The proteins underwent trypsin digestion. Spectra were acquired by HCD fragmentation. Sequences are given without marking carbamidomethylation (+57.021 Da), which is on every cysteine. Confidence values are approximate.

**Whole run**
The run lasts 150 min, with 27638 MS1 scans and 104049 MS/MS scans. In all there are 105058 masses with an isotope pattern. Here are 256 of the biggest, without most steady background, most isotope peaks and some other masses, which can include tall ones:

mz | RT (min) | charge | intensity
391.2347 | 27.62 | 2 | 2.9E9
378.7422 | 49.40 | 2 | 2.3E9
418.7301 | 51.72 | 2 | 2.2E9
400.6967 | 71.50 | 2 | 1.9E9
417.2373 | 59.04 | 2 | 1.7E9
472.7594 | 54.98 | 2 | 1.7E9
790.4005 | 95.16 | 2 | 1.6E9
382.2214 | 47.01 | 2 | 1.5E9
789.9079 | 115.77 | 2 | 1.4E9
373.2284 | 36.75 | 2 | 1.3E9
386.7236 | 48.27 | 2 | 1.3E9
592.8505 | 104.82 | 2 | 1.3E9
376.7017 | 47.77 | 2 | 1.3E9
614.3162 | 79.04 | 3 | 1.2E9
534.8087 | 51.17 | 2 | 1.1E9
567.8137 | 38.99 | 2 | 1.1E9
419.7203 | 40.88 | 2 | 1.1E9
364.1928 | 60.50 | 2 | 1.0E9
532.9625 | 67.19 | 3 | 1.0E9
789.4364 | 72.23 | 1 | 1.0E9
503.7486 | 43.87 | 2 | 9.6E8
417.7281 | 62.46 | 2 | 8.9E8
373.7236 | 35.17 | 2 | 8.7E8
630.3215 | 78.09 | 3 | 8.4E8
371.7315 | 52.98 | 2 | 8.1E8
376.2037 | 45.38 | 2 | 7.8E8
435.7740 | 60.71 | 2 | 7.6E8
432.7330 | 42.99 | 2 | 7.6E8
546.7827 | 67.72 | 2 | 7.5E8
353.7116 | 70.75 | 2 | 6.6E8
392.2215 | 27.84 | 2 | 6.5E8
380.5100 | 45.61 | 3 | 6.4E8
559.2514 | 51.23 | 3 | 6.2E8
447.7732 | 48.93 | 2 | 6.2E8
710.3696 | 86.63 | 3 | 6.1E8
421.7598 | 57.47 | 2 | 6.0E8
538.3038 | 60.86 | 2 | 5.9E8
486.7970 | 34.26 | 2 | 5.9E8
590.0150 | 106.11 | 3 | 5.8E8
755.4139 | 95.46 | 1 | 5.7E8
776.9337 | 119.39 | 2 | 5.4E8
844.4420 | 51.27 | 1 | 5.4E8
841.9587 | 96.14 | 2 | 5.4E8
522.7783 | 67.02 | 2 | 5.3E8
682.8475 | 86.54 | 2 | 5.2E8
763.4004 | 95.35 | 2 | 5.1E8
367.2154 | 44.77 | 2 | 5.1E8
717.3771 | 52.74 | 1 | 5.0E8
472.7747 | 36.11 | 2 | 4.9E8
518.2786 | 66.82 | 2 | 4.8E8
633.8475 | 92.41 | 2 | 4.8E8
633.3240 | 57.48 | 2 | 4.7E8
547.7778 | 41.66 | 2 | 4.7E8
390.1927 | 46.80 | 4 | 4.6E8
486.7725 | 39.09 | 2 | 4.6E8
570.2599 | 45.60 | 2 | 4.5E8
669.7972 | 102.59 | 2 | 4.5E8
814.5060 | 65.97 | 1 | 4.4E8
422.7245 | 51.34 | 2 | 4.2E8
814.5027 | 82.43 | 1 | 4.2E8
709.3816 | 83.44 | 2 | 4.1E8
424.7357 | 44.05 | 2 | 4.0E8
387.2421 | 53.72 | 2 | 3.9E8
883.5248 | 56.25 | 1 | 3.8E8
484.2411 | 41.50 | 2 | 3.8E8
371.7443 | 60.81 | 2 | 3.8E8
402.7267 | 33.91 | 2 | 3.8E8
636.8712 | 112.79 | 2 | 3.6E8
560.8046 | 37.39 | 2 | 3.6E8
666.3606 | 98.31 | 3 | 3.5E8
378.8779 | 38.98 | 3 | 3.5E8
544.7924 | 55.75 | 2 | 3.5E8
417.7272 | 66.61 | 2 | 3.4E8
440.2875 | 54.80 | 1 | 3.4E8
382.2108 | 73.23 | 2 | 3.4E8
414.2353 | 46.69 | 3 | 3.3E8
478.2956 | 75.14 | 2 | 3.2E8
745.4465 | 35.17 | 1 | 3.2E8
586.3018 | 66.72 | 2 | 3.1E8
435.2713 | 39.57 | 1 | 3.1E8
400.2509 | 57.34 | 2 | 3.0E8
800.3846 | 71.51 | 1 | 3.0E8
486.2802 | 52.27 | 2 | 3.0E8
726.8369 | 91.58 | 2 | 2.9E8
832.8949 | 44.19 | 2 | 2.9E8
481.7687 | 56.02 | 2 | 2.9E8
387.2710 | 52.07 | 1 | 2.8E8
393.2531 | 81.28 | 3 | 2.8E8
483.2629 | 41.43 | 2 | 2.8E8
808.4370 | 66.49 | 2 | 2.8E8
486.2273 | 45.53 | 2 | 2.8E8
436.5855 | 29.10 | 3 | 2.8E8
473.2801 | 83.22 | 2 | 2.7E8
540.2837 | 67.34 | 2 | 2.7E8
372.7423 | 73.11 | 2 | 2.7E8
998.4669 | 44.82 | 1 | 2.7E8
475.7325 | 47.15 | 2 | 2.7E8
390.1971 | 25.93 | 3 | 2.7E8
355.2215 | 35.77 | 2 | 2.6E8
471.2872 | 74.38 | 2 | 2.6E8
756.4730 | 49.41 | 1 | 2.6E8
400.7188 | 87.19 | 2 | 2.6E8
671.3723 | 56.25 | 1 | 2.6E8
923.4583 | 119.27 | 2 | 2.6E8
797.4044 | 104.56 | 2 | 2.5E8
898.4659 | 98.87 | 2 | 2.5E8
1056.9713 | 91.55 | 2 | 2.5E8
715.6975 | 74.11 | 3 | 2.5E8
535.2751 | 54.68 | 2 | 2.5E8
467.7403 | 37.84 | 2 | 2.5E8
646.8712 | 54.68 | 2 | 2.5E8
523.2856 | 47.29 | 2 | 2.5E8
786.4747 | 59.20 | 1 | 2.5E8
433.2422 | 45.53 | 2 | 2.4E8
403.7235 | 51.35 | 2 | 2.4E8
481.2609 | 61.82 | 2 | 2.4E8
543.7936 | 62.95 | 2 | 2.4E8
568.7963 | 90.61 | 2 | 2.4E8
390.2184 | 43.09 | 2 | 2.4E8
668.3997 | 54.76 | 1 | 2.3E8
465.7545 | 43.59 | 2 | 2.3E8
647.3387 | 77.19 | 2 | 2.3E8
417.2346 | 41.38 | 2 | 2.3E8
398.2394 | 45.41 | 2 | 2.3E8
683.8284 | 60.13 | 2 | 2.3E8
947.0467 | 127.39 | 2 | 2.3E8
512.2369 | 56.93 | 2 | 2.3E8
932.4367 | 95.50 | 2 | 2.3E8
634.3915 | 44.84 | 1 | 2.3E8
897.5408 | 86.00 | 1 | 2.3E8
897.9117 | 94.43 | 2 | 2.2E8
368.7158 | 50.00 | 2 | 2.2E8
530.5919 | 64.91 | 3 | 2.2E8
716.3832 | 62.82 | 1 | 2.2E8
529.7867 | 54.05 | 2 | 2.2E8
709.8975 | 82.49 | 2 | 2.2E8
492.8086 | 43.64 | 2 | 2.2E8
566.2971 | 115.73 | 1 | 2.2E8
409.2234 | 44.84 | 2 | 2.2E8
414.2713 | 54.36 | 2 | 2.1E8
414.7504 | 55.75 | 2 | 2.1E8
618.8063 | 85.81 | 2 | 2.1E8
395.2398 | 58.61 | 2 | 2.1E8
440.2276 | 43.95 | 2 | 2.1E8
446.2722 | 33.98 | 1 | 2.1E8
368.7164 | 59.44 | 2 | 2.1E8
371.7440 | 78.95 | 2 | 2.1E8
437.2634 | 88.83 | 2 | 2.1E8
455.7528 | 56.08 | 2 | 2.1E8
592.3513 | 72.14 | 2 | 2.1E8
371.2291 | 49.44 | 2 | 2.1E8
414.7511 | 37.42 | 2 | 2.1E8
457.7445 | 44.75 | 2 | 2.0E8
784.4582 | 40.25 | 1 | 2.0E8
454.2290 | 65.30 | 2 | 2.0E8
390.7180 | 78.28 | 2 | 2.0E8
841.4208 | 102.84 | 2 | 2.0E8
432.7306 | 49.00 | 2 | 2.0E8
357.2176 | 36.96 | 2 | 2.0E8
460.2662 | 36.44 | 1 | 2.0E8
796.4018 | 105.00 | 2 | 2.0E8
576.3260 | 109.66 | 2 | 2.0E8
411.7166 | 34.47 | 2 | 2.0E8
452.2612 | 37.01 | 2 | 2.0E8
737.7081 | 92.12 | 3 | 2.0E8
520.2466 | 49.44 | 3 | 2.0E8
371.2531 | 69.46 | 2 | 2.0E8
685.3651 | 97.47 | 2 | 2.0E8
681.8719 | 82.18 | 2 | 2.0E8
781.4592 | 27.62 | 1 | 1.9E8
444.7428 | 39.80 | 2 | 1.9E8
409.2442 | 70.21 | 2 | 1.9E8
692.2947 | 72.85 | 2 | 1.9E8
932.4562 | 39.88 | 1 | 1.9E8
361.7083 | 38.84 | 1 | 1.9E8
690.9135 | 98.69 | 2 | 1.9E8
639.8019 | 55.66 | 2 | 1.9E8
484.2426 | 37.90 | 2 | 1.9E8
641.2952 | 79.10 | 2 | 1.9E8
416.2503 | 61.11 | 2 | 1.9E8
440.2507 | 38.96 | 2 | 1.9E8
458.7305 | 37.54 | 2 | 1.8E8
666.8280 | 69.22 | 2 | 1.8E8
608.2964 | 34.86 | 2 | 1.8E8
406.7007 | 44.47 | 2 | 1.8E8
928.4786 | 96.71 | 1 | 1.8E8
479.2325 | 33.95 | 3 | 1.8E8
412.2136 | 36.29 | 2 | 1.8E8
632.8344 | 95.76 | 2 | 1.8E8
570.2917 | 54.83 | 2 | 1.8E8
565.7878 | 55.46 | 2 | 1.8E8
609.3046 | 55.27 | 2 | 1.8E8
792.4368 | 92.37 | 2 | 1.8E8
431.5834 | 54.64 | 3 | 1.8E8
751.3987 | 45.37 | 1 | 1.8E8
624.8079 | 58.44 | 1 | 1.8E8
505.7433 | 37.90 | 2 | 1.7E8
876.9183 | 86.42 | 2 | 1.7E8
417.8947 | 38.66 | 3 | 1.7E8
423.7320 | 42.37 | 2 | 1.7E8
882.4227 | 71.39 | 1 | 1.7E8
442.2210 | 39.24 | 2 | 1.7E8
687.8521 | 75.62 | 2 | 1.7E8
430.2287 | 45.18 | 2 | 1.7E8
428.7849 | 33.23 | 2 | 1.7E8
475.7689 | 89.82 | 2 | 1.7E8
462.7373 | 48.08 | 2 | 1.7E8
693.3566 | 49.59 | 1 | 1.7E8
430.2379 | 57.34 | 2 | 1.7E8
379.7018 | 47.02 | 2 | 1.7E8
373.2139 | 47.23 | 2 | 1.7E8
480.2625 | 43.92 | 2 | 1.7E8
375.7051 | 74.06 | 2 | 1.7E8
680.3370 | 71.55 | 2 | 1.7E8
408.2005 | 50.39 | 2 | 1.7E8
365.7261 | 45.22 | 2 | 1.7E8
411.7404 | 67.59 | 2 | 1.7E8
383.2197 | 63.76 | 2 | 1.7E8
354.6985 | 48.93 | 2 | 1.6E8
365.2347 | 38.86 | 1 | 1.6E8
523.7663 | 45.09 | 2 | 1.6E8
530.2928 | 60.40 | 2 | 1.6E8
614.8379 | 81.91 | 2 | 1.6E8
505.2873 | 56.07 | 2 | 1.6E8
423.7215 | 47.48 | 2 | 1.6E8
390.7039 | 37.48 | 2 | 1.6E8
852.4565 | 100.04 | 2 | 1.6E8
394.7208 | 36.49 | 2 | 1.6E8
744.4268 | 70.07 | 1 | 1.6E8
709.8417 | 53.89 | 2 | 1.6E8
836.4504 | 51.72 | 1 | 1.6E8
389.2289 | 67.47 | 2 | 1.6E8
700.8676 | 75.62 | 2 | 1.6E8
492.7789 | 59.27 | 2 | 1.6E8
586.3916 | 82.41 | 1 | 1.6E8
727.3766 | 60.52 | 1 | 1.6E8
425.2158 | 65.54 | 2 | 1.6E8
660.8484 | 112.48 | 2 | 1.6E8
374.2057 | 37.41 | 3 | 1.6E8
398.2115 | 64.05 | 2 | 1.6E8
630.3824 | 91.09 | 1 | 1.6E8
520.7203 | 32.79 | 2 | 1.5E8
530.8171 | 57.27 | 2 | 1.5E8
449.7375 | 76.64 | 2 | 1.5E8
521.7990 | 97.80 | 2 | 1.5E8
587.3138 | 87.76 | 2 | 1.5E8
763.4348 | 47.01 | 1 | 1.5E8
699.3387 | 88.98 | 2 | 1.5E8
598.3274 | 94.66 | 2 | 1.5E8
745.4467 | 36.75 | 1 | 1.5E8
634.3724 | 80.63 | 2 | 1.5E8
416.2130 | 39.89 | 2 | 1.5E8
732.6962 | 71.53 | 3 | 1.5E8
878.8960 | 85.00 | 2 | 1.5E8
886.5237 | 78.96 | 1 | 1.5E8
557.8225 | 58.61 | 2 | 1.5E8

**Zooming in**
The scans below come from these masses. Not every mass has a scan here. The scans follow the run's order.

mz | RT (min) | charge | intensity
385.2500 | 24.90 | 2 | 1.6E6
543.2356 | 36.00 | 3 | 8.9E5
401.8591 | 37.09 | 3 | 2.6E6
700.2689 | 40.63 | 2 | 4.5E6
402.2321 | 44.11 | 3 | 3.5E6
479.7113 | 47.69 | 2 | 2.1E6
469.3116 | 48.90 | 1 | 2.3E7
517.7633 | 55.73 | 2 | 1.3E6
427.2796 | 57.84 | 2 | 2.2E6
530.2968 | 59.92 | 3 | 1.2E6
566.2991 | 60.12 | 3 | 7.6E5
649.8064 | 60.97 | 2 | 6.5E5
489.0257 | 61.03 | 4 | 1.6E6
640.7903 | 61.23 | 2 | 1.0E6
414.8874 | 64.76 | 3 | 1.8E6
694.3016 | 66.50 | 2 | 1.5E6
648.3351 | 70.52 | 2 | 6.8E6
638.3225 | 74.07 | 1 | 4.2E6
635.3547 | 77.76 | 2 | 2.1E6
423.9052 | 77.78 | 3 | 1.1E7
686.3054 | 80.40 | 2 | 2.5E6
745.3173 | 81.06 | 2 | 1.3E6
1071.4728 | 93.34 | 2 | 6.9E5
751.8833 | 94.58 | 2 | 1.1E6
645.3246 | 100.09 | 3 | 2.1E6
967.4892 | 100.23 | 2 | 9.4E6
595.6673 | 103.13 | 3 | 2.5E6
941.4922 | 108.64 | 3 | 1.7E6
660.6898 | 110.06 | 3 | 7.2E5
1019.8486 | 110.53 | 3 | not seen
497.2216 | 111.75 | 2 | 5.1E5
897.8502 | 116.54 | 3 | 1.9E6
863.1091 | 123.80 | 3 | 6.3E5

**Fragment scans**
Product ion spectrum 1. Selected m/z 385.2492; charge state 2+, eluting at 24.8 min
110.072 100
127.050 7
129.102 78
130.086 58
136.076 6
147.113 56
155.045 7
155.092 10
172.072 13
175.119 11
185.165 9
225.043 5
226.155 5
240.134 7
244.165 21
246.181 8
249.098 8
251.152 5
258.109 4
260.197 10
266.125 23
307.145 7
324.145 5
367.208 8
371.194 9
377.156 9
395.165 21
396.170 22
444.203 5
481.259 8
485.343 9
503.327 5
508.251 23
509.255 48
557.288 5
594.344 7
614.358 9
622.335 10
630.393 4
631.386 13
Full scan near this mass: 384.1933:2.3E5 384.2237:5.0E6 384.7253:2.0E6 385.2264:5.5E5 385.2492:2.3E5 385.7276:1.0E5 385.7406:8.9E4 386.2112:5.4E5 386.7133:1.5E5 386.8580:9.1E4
Suggested sequence: GNILKPK 75%; alternatively another sequence or form 25%
Fragment matches: 147.113: y1 | 244.165: y2 | 485.343: y4 | 172.072: b2 | 129.102: y1-H2O | 130.086: y1-NH3 | 226.155: y2-H2O | 155.045: b2-NH3

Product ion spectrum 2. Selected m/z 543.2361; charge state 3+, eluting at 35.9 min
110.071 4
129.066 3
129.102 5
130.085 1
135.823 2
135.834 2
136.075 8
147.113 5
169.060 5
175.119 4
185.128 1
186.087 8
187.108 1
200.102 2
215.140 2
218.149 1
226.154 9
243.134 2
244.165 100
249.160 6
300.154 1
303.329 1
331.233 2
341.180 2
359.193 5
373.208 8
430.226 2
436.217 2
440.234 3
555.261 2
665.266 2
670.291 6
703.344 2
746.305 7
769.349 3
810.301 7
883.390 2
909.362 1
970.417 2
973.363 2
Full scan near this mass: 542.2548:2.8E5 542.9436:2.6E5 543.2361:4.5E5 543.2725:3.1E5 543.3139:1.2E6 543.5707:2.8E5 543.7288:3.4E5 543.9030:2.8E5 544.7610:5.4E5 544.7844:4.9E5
Suggested sequence: GQLEDDSNVDDQHR 99%
Fragment matches: 175.119: y1 | 440.234: y3 | 555.261: y4 | 670.291: y5 | 769.349: y6 | 883.390: y7 | 970.417: y8 | 665.266: y11²⁺ | 186.087: b2 | 169.060: b2-NH3 | 110.071: imm. H

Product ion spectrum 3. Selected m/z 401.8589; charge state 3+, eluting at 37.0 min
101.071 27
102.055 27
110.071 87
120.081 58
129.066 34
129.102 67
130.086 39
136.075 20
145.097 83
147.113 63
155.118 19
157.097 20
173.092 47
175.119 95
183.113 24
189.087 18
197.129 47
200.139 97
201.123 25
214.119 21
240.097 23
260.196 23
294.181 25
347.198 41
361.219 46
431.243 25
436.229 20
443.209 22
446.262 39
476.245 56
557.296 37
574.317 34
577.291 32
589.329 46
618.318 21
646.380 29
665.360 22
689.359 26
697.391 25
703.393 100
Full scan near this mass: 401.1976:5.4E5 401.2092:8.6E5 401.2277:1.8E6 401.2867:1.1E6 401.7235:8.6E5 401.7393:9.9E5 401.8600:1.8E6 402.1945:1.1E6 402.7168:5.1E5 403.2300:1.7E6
Suggested sequence: TAEQEDVHFK 90%
Fragment matches: 147.113: y1 | 294.181: y2 | 431.243: y3 | 173.092: b2 | 129.102: y1-H2O | 130.086: y1-NH3 | 443.209: y7-NH3²⁺ | 145.097: a2 | 101.071: imm. Q | 102.055: imm. E | 110.071: imm. H | 120.081: imm. F

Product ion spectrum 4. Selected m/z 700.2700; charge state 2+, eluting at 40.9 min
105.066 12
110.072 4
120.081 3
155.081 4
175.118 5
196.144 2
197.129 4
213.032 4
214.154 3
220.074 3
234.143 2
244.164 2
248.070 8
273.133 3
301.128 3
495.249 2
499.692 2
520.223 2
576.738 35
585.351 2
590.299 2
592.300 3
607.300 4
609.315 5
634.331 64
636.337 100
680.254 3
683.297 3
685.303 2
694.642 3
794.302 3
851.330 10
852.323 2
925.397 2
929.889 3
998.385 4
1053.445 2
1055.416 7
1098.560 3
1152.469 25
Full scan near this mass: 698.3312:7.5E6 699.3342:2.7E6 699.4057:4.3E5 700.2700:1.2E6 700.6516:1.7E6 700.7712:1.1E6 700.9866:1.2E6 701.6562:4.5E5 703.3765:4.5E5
Suggested sequence: SCPGFGNCQCGR 99%
Fragment matches: 175.118: y1 | 520.223: y4 | 680.254: y5 | 794.302: y6 | 851.330: y7 | 998.385: y8 | 499.692: y8²⁺ | 1055.416: y9 | 1152.469: y10 | 576.738: y10²⁺ | 248.070: b2 | 220.074: a2 | 120.081: imm. F

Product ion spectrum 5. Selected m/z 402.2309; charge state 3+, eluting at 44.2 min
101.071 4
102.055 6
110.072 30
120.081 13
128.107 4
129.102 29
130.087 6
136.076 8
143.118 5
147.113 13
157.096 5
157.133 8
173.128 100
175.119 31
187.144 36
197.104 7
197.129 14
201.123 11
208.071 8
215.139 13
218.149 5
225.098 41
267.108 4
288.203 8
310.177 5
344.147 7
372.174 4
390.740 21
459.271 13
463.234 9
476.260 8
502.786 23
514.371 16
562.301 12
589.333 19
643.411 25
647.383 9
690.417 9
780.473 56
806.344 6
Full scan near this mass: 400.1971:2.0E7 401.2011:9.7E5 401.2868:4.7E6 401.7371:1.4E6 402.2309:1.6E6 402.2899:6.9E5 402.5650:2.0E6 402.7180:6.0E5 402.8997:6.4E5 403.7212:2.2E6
Suggested sequence: SLSHHEILLR 99%
Fragment matches: 175.119: y1 | 288.203: y2 | 514.371: y4 | 643.411: y5 | 780.473: y6 | 390.740: y6²⁺ | 459.271: y7²⁺ | 502.786: y8²⁺ | 201.123: b2 | 173.128: a2 | 197.104: internal-SH-CO | 225.098: internal-SH | 267.108: internal-HE | 102.055: imm. E | 110.072: imm. H

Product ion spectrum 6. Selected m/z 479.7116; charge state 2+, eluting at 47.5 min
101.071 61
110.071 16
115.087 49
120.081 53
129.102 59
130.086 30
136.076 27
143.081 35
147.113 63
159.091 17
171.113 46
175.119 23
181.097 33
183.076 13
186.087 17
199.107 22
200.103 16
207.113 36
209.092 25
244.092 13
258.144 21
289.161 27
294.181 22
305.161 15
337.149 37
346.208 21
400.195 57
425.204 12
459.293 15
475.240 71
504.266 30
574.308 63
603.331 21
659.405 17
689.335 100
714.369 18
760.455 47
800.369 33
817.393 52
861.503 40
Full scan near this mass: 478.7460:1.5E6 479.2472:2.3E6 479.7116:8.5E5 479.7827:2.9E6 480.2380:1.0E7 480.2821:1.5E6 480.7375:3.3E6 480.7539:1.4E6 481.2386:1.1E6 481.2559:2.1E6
Suggested sequence: KMCNYDK 20%; alternatively EADAFYDK 10%; alternatively another sequence or form 70%
Fragment matches under the best match: 147.113: y1 | 425.204: y3 | 129.102: y1-H2O | 130.086: y1-NH3 | 136.076: imm. Y

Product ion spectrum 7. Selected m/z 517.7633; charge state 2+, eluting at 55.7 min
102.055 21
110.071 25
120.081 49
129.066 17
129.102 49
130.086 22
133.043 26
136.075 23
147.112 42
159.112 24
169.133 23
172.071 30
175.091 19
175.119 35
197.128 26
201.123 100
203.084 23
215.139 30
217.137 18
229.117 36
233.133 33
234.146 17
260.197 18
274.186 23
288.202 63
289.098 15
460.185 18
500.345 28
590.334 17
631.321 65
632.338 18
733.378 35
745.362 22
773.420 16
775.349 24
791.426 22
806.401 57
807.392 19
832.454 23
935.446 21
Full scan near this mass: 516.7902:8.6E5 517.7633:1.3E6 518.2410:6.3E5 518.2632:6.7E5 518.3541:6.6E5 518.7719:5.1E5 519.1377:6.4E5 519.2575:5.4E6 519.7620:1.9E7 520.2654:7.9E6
Suggested sequence: VESEGWISK 99%
Fragment matches: 147.112: y1 | 234.146: y2 | 590.334: y5 | 806.401: y7 | 935.446: y8 | 229.117: b2 | 129.102: y1-H2O | 130.086: y1-NH3 | 201.123: a2 | 460.185: internal-SEGW | 102.055: imm. E

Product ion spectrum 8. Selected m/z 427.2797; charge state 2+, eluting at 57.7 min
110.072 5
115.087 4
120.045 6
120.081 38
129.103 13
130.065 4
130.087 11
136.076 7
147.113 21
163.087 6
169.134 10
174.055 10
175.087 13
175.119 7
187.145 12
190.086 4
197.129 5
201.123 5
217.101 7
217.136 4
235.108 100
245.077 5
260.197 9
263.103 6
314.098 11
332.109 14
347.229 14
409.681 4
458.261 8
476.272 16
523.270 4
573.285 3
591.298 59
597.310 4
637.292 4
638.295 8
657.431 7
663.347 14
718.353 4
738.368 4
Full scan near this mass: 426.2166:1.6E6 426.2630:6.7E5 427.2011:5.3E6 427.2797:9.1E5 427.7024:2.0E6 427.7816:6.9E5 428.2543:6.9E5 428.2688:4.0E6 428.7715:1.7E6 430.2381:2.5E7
Suggested sequence: unknown

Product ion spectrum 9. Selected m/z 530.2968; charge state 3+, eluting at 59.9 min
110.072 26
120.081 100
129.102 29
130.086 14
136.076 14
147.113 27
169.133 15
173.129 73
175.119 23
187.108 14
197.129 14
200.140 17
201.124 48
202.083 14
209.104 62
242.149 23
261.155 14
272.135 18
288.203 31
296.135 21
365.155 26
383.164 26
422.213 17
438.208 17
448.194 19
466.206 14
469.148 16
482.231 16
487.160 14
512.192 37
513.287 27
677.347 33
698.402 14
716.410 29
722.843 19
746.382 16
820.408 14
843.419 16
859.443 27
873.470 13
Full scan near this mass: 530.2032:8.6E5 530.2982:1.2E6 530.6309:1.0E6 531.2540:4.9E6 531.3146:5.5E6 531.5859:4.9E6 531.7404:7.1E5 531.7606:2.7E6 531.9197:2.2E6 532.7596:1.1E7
Suggested sequence: VVRPYTPVSDLSQK 60%; alternatively another sequence or form 40%
Fragment matches: 147.113: y1 | 677.347: y6 | 873.470: y8 | 716.410: b6 | 129.102: y1-H2O | 130.086: y1-NH3 | 698.402: b6-H2O | 136.076: imm. Y

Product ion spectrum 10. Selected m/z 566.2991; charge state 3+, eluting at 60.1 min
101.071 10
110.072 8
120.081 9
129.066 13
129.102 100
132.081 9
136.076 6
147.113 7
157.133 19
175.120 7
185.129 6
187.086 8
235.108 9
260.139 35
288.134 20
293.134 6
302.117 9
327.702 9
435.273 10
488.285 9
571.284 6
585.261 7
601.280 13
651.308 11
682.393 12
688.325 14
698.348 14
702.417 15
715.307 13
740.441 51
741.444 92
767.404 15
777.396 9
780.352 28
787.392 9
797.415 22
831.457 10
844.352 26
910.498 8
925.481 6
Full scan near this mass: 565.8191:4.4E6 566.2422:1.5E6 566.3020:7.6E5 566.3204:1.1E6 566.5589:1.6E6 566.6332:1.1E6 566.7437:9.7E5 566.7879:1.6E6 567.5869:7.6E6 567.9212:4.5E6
Suggested sequence: PSREDLVIVSPNNEK 90%
Fragment matches: 147.113: y1 | 688.325: y6 | 787.392: y7 | 585.261: b5 | 293.134: b5²⁺ | 698.348: b6 | 797.415: b7 | 910.498: b8 | 129.102: y1-H2O | 187.086: y3-NH3²⁺

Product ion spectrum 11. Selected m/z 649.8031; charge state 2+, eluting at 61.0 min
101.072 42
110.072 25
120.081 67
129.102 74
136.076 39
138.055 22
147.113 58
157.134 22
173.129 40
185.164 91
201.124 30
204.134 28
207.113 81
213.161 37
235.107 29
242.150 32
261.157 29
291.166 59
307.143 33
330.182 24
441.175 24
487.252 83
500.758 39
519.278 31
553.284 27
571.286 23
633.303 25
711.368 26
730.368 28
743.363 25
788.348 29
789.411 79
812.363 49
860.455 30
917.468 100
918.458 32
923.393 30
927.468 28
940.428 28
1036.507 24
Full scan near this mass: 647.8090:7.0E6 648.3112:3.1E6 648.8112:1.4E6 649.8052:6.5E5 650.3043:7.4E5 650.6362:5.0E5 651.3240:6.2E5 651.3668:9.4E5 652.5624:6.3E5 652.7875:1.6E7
Suggested sequence: SFM[Oxidation]GAGNVDISGK 99%
Fragment matches: 147.113: y1 | 204.134: y2 | 291.166: y3 | 519.278: y5 | 789.411: y8 | 860.455: y9 | 917.468: y10 | 235.107: b2 | 129.102: y1-H2O | 207.113: a2 | 120.081: imm. F

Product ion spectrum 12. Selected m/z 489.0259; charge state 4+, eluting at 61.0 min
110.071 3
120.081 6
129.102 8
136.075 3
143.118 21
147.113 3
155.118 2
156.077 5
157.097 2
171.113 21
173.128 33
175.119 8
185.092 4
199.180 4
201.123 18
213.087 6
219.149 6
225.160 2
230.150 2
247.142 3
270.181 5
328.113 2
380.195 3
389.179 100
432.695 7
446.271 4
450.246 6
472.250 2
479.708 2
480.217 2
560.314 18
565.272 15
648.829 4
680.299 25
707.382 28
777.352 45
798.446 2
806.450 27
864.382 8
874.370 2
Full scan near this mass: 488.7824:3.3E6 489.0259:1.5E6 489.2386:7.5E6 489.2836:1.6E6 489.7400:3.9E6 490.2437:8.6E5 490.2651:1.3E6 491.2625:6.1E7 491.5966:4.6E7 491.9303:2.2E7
Suggested sequence: SILLTKPDGTQSNLHSIK via the M+1 peak 60%; alternatively another sequence or form 40%
Fragment matches: 147.113: y1 | 798.446: y7 | 648.829: y12²⁺ | 201.123: b2 | 129.102: y1-H2O | 173.128: a2 | 110.071: imm. H

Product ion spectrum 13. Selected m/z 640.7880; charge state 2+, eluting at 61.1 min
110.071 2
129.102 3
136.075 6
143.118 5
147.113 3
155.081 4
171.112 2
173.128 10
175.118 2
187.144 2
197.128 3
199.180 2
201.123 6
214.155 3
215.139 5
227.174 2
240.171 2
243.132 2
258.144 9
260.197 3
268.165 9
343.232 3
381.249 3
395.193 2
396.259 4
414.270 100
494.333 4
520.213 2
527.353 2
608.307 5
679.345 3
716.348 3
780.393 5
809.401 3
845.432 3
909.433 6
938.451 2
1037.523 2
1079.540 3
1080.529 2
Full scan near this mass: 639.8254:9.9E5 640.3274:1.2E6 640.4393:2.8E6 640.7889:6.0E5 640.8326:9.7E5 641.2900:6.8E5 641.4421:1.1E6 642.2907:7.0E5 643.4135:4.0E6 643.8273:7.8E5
Suggested sequence: QLYCPVHNSY 45%; alternatively another sequence or form 55%
Fragment matches: 520.213: y4 | 716.348: y6 | 214.155: a2 | 110.071: imm. H | 136.075: imm. Y

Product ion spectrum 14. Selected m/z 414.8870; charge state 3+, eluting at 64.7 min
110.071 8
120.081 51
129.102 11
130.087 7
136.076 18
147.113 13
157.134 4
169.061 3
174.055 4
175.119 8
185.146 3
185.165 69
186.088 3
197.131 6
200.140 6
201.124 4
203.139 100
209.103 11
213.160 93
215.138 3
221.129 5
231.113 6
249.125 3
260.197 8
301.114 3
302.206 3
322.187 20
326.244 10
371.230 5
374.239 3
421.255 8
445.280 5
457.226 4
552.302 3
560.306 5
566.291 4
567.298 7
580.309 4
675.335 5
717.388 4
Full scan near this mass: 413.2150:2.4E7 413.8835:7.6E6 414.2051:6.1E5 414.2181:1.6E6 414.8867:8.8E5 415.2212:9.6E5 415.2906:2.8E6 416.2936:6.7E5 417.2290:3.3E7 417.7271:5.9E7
Suggested sequence: AHLVFDDANIK 99%
Fragment matches: 147.113: y1 | 260.197: y2 | 374.239: y3 | 445.280: y4 | 560.306: y5 | 675.335: y6 | 209.103: b2 | 322.187: b3 | 421.255: b4 | 129.102: y1-H2O | 130.087: y1-NH3 | 301.114: internal-DAN | 110.071: imm. H | 120.081: imm. F

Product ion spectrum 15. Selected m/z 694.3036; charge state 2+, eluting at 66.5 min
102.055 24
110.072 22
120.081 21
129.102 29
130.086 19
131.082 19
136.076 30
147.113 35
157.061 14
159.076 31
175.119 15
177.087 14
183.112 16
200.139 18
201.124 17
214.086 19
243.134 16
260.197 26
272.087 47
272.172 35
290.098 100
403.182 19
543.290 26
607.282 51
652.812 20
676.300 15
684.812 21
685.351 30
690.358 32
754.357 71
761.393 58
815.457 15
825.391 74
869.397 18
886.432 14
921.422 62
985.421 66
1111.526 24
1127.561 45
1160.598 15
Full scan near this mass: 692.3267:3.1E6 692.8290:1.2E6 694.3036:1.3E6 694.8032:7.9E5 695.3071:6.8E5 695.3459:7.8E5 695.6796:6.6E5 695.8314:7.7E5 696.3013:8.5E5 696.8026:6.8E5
Suggested sequence: SSDLCAFSTM[Oxidation]PR 99%
Fragment matches: 175.119: y1 | 272.172: y2 | 607.282: y5 | 754.357: y6 | 825.391: y7 | 985.421: y8 | 290.098: b3 | 403.182: b4 | 543.290: y5-CH4SO | 690.358: y6-CH4SO | 761.393: y7-CH4SO | 921.422: y8-CH4SO | 157.061: b2-H2O | 272.087: b3-H2O | 120.081: imm. F

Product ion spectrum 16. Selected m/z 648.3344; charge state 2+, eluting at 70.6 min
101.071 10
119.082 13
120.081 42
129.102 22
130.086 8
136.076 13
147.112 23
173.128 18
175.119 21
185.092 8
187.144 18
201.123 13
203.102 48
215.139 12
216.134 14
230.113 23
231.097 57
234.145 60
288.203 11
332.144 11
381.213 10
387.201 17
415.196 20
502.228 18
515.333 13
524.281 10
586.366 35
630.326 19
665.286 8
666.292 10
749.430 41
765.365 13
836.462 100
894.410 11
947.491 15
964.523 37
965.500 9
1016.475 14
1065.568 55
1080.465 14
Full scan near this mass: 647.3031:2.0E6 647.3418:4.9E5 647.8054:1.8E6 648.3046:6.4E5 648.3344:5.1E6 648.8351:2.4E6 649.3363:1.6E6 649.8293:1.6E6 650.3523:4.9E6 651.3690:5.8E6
Suggested sequence: TETQSYANILR 99%
Fragment matches: 175.119: y1 | 288.203: y2 | 515.333: y4 | 586.366: y5 | 749.430: y6 | 836.462: y7 | 964.523: y8 | 1065.568: y9 | 231.097: b2 | 332.144: b3 | 947.491: y8-NH3 | 524.281: y9-H2O²⁺ | 203.102: a2 | 230.113: internal-TQ | 101.071: imm. Q | 136.076: imm. Y

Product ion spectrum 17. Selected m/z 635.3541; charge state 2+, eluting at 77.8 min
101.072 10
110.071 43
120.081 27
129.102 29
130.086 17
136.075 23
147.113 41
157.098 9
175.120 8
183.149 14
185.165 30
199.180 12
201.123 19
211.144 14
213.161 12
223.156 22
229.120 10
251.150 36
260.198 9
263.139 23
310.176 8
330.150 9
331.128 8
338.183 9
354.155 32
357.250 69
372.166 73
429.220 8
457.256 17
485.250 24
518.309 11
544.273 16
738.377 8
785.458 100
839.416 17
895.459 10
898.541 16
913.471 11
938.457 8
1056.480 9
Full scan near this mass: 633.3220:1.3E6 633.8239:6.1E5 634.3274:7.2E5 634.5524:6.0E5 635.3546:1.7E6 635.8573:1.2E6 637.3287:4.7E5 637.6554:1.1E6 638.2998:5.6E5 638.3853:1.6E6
Suggested sequence: FSHLPMTVPIK 99%
Fragment matches: 147.113: y1 | 260.198: y2 | 357.250: y3 | 785.458: y7 | 898.541: y8 | 518.309: y9²⁺ | 372.166: b3 | 485.250: b4 | 129.102: y1-H2O | 130.086: y1-NH3 | 354.155: b3-H2O | 457.256: a4 | 183.149: internal-LP-CO | 201.123: internal-TV | 211.144: internal-LP | 223.156: internal-HL-CO | 251.150: internal-HL | 330.150: internal-PMT | 338.183: internal-SHL | 110.071: imm. H | 120.081: imm. F

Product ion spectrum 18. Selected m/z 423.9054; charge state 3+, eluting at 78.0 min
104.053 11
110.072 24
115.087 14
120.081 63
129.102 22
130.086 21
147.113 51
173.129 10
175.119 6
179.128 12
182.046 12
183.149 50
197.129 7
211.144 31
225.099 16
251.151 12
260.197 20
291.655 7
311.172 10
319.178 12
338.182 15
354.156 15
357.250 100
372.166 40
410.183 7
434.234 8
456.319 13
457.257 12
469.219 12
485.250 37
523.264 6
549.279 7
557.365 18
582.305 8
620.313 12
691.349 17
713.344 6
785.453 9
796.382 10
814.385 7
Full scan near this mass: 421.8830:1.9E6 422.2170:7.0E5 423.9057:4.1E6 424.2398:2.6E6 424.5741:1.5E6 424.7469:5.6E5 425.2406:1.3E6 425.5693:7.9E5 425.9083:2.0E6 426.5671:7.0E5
Same neutral mass as scan 17, at another charge and at about the same time. Shared peaks include that scan's b3, b4, y1, y2, y3 and y7.
Suggested sequence: FSHLPMTVPIK 99%
Fragment matches: 147.113: y1 | 260.197: y2 | 357.250: y3 | 179.128: y3²⁺ | 456.319: y4 | 557.365: y5 | 785.453: y7 | 372.166: b3 | 485.250: b4 | 582.305: b5 | 291.655: b5²⁺ | 713.344: b6 | 814.385: b7 | 129.102: y1-H2O | 130.086: y1-NH3 | 354.156: b3-H2O | 796.382: b7-H2O | 457.257: a4 | 183.149: internal-LP-CO | 197.129: internal-VP | 211.144: internal-LP | 225.099: internal-SH | 251.151: internal-HL | 338.182: internal-SHL | 104.053: imm. M | 110.072: imm. H | 120.081: imm. F

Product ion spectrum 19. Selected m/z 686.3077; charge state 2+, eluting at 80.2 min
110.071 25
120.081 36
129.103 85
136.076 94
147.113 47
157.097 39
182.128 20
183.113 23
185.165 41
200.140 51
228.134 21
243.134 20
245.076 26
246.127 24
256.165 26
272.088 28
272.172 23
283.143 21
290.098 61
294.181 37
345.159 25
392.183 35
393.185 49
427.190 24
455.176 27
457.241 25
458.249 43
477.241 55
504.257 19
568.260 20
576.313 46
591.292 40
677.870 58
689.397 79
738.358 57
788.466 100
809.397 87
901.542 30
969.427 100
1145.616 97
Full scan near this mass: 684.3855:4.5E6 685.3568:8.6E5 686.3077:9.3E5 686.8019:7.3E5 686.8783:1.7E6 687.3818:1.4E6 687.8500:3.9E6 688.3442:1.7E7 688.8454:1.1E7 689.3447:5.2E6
Relative to scan 15, the neutral mass is about 15.99 Da lighter. The peaks in common include scan 15's b3 and y2. Shifted by that mass: scan 15's y5 to 591.292, y6 to 738.358, y7 to 809.397, y8 to 969.427.
Suggested sequence: SSDLCAFSTMPR 99%
Fragment matches: 272.172: y2 | 504.257: y4 | 591.292: y5 | 738.358: y6 | 809.397: y7 | 969.427: y8 | 290.098: b3 | 272.088: b3-H2O | 345.159: internal-LCA | 120.081: imm. F

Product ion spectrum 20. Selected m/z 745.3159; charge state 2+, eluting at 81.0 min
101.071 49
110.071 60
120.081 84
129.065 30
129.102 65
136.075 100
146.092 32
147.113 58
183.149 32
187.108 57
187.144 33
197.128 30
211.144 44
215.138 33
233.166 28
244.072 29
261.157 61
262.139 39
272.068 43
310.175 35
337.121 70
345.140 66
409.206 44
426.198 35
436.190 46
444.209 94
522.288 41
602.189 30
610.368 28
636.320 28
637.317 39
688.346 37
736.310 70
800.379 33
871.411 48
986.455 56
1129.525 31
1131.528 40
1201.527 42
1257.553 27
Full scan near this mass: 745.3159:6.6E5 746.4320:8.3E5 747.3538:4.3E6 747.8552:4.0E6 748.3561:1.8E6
Suggested sequence: QCSQDAYDLFDK 99%
Fragment matches: 147.113: y1 | 262.139: y2 | 409.206: y3 | 522.288: y4 | 637.317: y5 | 800.379: y6 | 871.411: y7 | 986.455: y8 | 1201.527: y10 | 129.102: y1-H2O | 272.068: b2-NH3 | 602.189: b5-NH3 | 101.071: a1 | 736.310: p-H2O²⁺ | 233.166: internal-LF-CO | 261.157: internal-LF | 120.081: imm. F | 136.075: imm. Y

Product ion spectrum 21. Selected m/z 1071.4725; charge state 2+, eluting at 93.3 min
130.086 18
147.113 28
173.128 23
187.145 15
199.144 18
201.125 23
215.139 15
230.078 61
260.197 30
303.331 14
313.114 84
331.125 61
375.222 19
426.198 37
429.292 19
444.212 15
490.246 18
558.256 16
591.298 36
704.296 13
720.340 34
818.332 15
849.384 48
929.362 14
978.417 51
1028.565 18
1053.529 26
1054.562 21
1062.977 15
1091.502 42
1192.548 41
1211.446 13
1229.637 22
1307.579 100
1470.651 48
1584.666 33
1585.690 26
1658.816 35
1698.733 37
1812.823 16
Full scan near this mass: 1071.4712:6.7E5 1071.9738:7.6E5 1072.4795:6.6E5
Suggested sequence: NDTLNNYDTLEEETDDLK 99%
Fragment matches: 147.113: y1 | 260.197: y2 | 375.222: y3 | 490.246: y4 | 591.298: y5 | 720.340: y6 | 849.384: y7 | 978.417: y8 | 1091.502: y9 | 1192.548: y10 | 1307.579: y11 | 1470.651: y12 | 1584.666: y13 | 1698.733: y14 | 230.078: b2 | 331.125: b3 | 444.212: b4 | 558.256: b5 | 130.086: y1-NH3 | 313.114: b3-H2O | 426.198: b4-H2O | 818.332: b7-NH3 | 1062.977: p-NH3²⁺ | 187.145: internal-TL-CO | 215.139: internal-TL

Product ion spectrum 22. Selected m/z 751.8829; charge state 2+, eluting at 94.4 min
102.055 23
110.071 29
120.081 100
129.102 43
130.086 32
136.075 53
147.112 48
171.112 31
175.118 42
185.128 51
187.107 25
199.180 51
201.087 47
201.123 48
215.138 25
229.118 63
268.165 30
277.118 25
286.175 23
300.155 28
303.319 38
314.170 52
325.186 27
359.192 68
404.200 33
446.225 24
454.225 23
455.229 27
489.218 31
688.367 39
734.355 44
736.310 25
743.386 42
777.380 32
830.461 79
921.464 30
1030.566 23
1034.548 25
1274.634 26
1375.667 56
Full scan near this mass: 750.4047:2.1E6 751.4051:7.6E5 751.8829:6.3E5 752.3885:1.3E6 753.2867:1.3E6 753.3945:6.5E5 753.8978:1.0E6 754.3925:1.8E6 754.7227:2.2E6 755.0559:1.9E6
Suggested sequence: LDEDSIGLTLSPDK 90%
Fragment matches: 147.112: y1 | 359.192: y3 | 446.225: y4 | 830.461: y8 | 1274.634: y12 | 229.118: b2 | 129.102: y1-H2O | 130.086: y1-NH3 | 201.123: a2 | 102.055: imm. E

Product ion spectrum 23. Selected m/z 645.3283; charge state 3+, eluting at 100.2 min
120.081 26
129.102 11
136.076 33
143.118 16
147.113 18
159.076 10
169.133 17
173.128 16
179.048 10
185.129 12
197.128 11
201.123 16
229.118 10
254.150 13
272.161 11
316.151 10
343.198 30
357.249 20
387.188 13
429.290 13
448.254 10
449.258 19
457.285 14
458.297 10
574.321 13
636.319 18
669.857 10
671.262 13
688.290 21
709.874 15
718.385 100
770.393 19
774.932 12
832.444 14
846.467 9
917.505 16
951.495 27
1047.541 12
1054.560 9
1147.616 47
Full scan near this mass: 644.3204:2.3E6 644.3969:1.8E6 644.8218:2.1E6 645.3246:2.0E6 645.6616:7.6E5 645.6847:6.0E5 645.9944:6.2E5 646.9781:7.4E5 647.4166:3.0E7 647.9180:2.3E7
Suggested sequence: SDANSNVVPVGCLYTPLK 90%
Fragment matches: 147.113: y1 | 357.249: y3 | 458.297: y4 | 951.495: y8 | 1147.616: y10 | 688.290: b7 | 129.102: y1-H2O | 671.262: b7-NH3 | 254.150: internal-PVG | 136.076: imm. Y

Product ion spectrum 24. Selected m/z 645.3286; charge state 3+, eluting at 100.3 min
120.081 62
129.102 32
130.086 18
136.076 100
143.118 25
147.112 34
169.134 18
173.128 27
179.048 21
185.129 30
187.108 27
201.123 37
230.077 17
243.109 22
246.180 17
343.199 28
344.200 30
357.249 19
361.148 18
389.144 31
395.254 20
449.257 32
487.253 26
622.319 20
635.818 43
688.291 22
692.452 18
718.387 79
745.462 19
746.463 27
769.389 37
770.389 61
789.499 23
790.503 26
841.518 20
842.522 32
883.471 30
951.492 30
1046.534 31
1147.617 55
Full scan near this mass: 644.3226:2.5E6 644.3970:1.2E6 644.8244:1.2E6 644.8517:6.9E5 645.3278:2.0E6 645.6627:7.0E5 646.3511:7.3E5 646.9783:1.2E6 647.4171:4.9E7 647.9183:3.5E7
The same precursor as scan 23 and at about the same time. Shared peaks include that scan's b7, y1, y3, y8 and y10.
Suggested sequence: SDANSNVVPVGCLYTPLK 90%
Fragment matches: 147.112: y1 | 357.249: y3 | 951.492: y8 | 1147.617: y10 | 688.291: b7 | 129.102: y1-H2O | 130.086: y1-NH3 | 136.076: imm. Y

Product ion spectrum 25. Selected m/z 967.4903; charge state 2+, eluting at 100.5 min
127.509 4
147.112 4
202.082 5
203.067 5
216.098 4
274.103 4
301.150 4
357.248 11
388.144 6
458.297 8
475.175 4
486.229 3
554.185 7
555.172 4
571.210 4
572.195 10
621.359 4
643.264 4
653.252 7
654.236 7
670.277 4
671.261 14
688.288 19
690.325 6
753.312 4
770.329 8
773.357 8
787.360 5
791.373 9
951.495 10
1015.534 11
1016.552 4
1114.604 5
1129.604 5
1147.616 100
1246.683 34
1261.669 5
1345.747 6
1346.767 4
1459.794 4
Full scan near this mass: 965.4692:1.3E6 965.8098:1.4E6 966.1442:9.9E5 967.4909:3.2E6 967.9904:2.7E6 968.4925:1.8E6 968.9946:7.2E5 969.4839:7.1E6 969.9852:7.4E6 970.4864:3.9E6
The same neutral mass as scan 24, in a different charge state and at about the same time. The peaks in common include scan 24's b7, y1, y3, y8 and y10.
Suggested sequence: SDANSNVVPVGCLYTPLK 99%
Fragment matches: 147.112: y1 | 357.248: y3 | 458.297: y4 | 621.359: y5 | 951.495: y8 | 1147.616: y10 | 1246.683: y11 | 1345.747: y12 | 1459.794: y13 | 203.067: b2 | 274.103: b3 | 388.144: b4 | 475.175: b5 | 688.288: b7 | 787.360: b8 | 1129.604: y10-H2O | 571.210: b6-H2O | 572.195: b6-NH3 | 670.277: b7-H2O | 671.261: b7-NH3 | 770.329: b8-NH3 | 202.082: internal-NS | 301.150: internal-SNV | 690.325: internal-PVGCLY

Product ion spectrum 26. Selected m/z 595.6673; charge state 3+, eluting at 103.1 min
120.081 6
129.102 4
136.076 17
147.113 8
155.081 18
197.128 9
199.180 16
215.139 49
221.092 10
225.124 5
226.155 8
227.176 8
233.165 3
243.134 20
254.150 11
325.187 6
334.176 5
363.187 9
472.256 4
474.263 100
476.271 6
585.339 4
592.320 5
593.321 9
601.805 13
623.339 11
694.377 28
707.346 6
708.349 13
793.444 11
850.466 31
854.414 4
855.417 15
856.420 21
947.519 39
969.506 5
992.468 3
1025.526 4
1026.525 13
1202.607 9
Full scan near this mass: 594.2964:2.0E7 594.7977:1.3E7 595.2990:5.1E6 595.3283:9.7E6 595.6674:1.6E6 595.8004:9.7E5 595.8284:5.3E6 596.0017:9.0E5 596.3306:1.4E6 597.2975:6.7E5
Suggested sequence: none found

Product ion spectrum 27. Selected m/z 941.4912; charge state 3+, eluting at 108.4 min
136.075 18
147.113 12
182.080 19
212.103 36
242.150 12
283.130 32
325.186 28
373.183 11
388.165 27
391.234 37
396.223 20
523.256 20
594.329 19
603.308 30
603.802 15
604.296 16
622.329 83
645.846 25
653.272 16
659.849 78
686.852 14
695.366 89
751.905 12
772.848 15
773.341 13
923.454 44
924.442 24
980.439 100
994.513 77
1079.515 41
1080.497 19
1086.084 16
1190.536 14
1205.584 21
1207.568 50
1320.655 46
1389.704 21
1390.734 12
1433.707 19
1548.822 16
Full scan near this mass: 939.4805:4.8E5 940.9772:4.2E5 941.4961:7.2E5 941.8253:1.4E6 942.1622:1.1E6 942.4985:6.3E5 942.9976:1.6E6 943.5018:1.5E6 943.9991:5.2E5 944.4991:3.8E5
Suggested sequence: SIQGHVPGFAPNLAIIQVGNRPDSATY 99%
Fragment matches: 182.080: y1 | 283.130: y2 | 653.272: y6 | 980.439: y9 | 1079.515: y10 | 1207.568: y11 | 604.296: y11²⁺ | 1320.655: y12 | 523.256: b5 | 622.329: b6 | 994.513: b10 | 1205.584: b12 | 603.308: b12²⁺ | 659.849: b13²⁺ | 1389.704: b14 | 695.366: b14²⁺ | 751.905: b15²⁺ | 1190.536: y11-NH3 | 686.852: b14-NH3²⁺ | 212.103: internal-PN | 242.150: internal-IQ | 325.186: internal-PNL | 373.183: internal-PGFA | 396.223: internal-APNL | 136.075: imm. Y

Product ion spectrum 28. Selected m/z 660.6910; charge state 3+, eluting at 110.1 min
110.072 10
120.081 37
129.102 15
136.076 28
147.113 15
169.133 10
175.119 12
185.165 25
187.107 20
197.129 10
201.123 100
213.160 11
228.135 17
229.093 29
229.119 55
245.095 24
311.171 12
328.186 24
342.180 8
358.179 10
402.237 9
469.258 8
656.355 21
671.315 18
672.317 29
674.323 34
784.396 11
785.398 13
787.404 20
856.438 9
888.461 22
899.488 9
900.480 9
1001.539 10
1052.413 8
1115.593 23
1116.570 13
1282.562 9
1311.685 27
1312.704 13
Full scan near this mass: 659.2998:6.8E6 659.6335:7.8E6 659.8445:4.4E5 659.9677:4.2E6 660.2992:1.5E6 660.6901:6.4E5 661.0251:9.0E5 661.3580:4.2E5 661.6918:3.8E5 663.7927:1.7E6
Suggested sequence: DIVINNPVNLTIHFGGEK 99%
Fragment matches: 147.113: y1 | 674.323: y6 | 787.404: y7 | 888.461: y8 | 1001.539: y9 | 1115.593: y10 | 1311.685: y12 | 656.355: y12²⁺ | 229.119: b2 | 328.186: b3 | 129.102: y1-H2O | 201.123: a2 | 169.133: internal-PV-CO | 185.165: internal-IV-CO | 197.129: internal-PV | 213.160: internal-IV | 228.135: internal-IN | 229.093: internal-NN | 311.171: internal-NPV | 110.072: imm. H | 120.081: imm. F

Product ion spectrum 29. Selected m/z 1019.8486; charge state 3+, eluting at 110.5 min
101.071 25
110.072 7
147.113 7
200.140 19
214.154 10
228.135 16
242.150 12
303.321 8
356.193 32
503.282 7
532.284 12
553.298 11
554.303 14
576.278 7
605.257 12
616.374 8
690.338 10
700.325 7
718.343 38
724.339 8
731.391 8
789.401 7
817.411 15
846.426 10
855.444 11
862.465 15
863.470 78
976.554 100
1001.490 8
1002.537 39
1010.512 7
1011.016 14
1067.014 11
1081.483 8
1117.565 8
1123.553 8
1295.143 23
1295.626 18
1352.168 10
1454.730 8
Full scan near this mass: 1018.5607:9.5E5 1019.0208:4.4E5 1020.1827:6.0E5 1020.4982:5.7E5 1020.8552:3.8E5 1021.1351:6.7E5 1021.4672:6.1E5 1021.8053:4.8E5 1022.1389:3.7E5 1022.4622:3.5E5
Suggested sequence: NLQLGGTQIMYNNGVSHLTAVDDLAGVEK 90%
Fragment matches: 147.113: y1 | 503.282: y5 | 616.374: y6 | 731.391: y7 | 846.426: y8 | 1117.565: y11 | 1454.730: y14 | 1001.490: y19²⁺ | 1067.014: y20²⁺ | 1123.553: y21²⁺ | 1295.143: y25²⁺ | 228.135: b2 | 356.193: b3 | 200.140: a2 | 242.150: internal-LAG | 101.071: imm. Q | 110.072: imm. H

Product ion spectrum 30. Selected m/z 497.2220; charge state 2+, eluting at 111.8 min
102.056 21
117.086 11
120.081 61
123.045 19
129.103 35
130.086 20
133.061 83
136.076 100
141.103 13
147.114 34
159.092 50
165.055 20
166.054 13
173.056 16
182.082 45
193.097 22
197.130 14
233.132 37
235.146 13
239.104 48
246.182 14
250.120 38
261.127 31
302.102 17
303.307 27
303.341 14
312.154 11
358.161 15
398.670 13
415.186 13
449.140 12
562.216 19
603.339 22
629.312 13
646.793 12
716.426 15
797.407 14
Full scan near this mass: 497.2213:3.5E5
Suggested sequence: unidentified

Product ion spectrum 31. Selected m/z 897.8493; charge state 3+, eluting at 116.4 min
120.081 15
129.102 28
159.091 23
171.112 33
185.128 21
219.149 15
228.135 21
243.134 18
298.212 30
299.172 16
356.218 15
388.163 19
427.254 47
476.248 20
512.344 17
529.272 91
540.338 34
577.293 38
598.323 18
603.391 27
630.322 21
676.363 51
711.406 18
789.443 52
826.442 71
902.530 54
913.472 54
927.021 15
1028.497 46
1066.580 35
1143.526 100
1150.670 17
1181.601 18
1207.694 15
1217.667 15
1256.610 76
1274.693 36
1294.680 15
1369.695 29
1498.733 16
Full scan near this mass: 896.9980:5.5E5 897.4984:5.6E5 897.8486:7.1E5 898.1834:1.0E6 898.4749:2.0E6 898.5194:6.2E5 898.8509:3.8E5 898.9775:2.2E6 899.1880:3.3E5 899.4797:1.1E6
Suggested sequence: VAVQEALKPTLGPLGSDILIVTSNQK 99%
Fragment matches: 476.248: y4 | 577.293: y5 | 676.363: y6 | 789.443: y7 | 902.530: y8 | 1217.667: y11 | 1274.693: y12 | 927.021: y18²⁺ | 171.112: b2 | 598.323: b6 | 711.406: b7 | 1150.670: b11 | 1207.694: b12 | 129.102: y1-H2O | 299.172: internal-AVQ

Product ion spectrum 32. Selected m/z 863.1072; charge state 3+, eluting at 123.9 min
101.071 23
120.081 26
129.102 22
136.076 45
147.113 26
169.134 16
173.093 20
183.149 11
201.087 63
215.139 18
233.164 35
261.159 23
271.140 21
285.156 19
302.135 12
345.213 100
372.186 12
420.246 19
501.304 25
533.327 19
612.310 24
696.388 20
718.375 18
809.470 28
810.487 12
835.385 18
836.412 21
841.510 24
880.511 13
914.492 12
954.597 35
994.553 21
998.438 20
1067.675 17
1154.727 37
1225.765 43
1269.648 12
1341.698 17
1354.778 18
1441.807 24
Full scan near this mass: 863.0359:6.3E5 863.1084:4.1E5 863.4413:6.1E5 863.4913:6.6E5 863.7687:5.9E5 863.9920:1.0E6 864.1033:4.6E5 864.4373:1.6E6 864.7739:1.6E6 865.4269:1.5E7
Suggested sequence: IFLETNPVLYENCNALYLSSVK 90%
Fragment matches: 147.113: y1 | 420.246: y4 | 533.327: y5 | 696.388: y6 | 809.470: y7 | 880.511: y8 | 994.553: y9 | 261.159: b2 | 718.375: b6 | 914.492: b8 | 129.102: y1-H2O | 233.164: a2 | 120.081: imm. F | 136.076: imm. Y

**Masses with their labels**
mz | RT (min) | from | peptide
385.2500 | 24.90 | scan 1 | GNILKPK (uncertain)
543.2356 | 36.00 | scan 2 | GQLEDDSNVDDQHR
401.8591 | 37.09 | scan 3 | TAEQEDVHFK
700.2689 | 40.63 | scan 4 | SCPGFGNCQCGR
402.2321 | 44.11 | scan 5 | SLSHHEILLR
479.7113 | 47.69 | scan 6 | KMCNYDK (only a guess)
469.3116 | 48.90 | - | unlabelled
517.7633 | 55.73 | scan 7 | VESEGWISK
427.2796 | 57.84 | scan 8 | unlabelled
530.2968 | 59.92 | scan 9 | VVRPYTPVSDLSQK (uncertain)
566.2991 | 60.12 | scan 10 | PSREDLVIVSPNNEK
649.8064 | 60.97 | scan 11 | SFM[Oxidation]GAGNVDISGK
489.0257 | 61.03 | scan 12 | SILLTKPDGTQSNLHSIK via the M+1 peak (uncertain)
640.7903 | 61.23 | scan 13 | QLYCPVHNSY (only a guess)
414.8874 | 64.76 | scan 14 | AHLVFDDANIK
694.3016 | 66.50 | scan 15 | SSDLCAFSTM[Oxidation]PR
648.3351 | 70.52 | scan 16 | TETQSYANILR
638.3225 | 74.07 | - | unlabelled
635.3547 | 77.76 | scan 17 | FSHLPMTVPIK
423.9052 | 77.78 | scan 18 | FSHLPMTVPIK
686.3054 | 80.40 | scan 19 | SSDLCAFSTMPR
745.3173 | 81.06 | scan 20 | QCSQDAYDLFDK
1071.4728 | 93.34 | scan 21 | NDTLNNYDTLEEETDDLK
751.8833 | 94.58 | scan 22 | LDEDSIGLTLSPDK
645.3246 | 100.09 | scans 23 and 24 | SDANSNVVPVGCLYTPLK
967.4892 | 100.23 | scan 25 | SDANSNVVPVGCLYTPLK
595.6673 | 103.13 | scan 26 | unlabelled
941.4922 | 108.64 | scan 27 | SIQGHVPGFAPNLAIIQVGNRPDSATY
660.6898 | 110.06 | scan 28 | DIVINNPVNLTIHFGGEK
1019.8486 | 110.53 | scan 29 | NLQLGGTQIMYNNGVSHLTAVDDLAGVEK
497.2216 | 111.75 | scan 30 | unlabelled
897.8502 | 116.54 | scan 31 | VAVQEALKPTLGPLGSDILIVTSNQK
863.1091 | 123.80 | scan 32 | IFLETNPVLYENCNALYLSSVK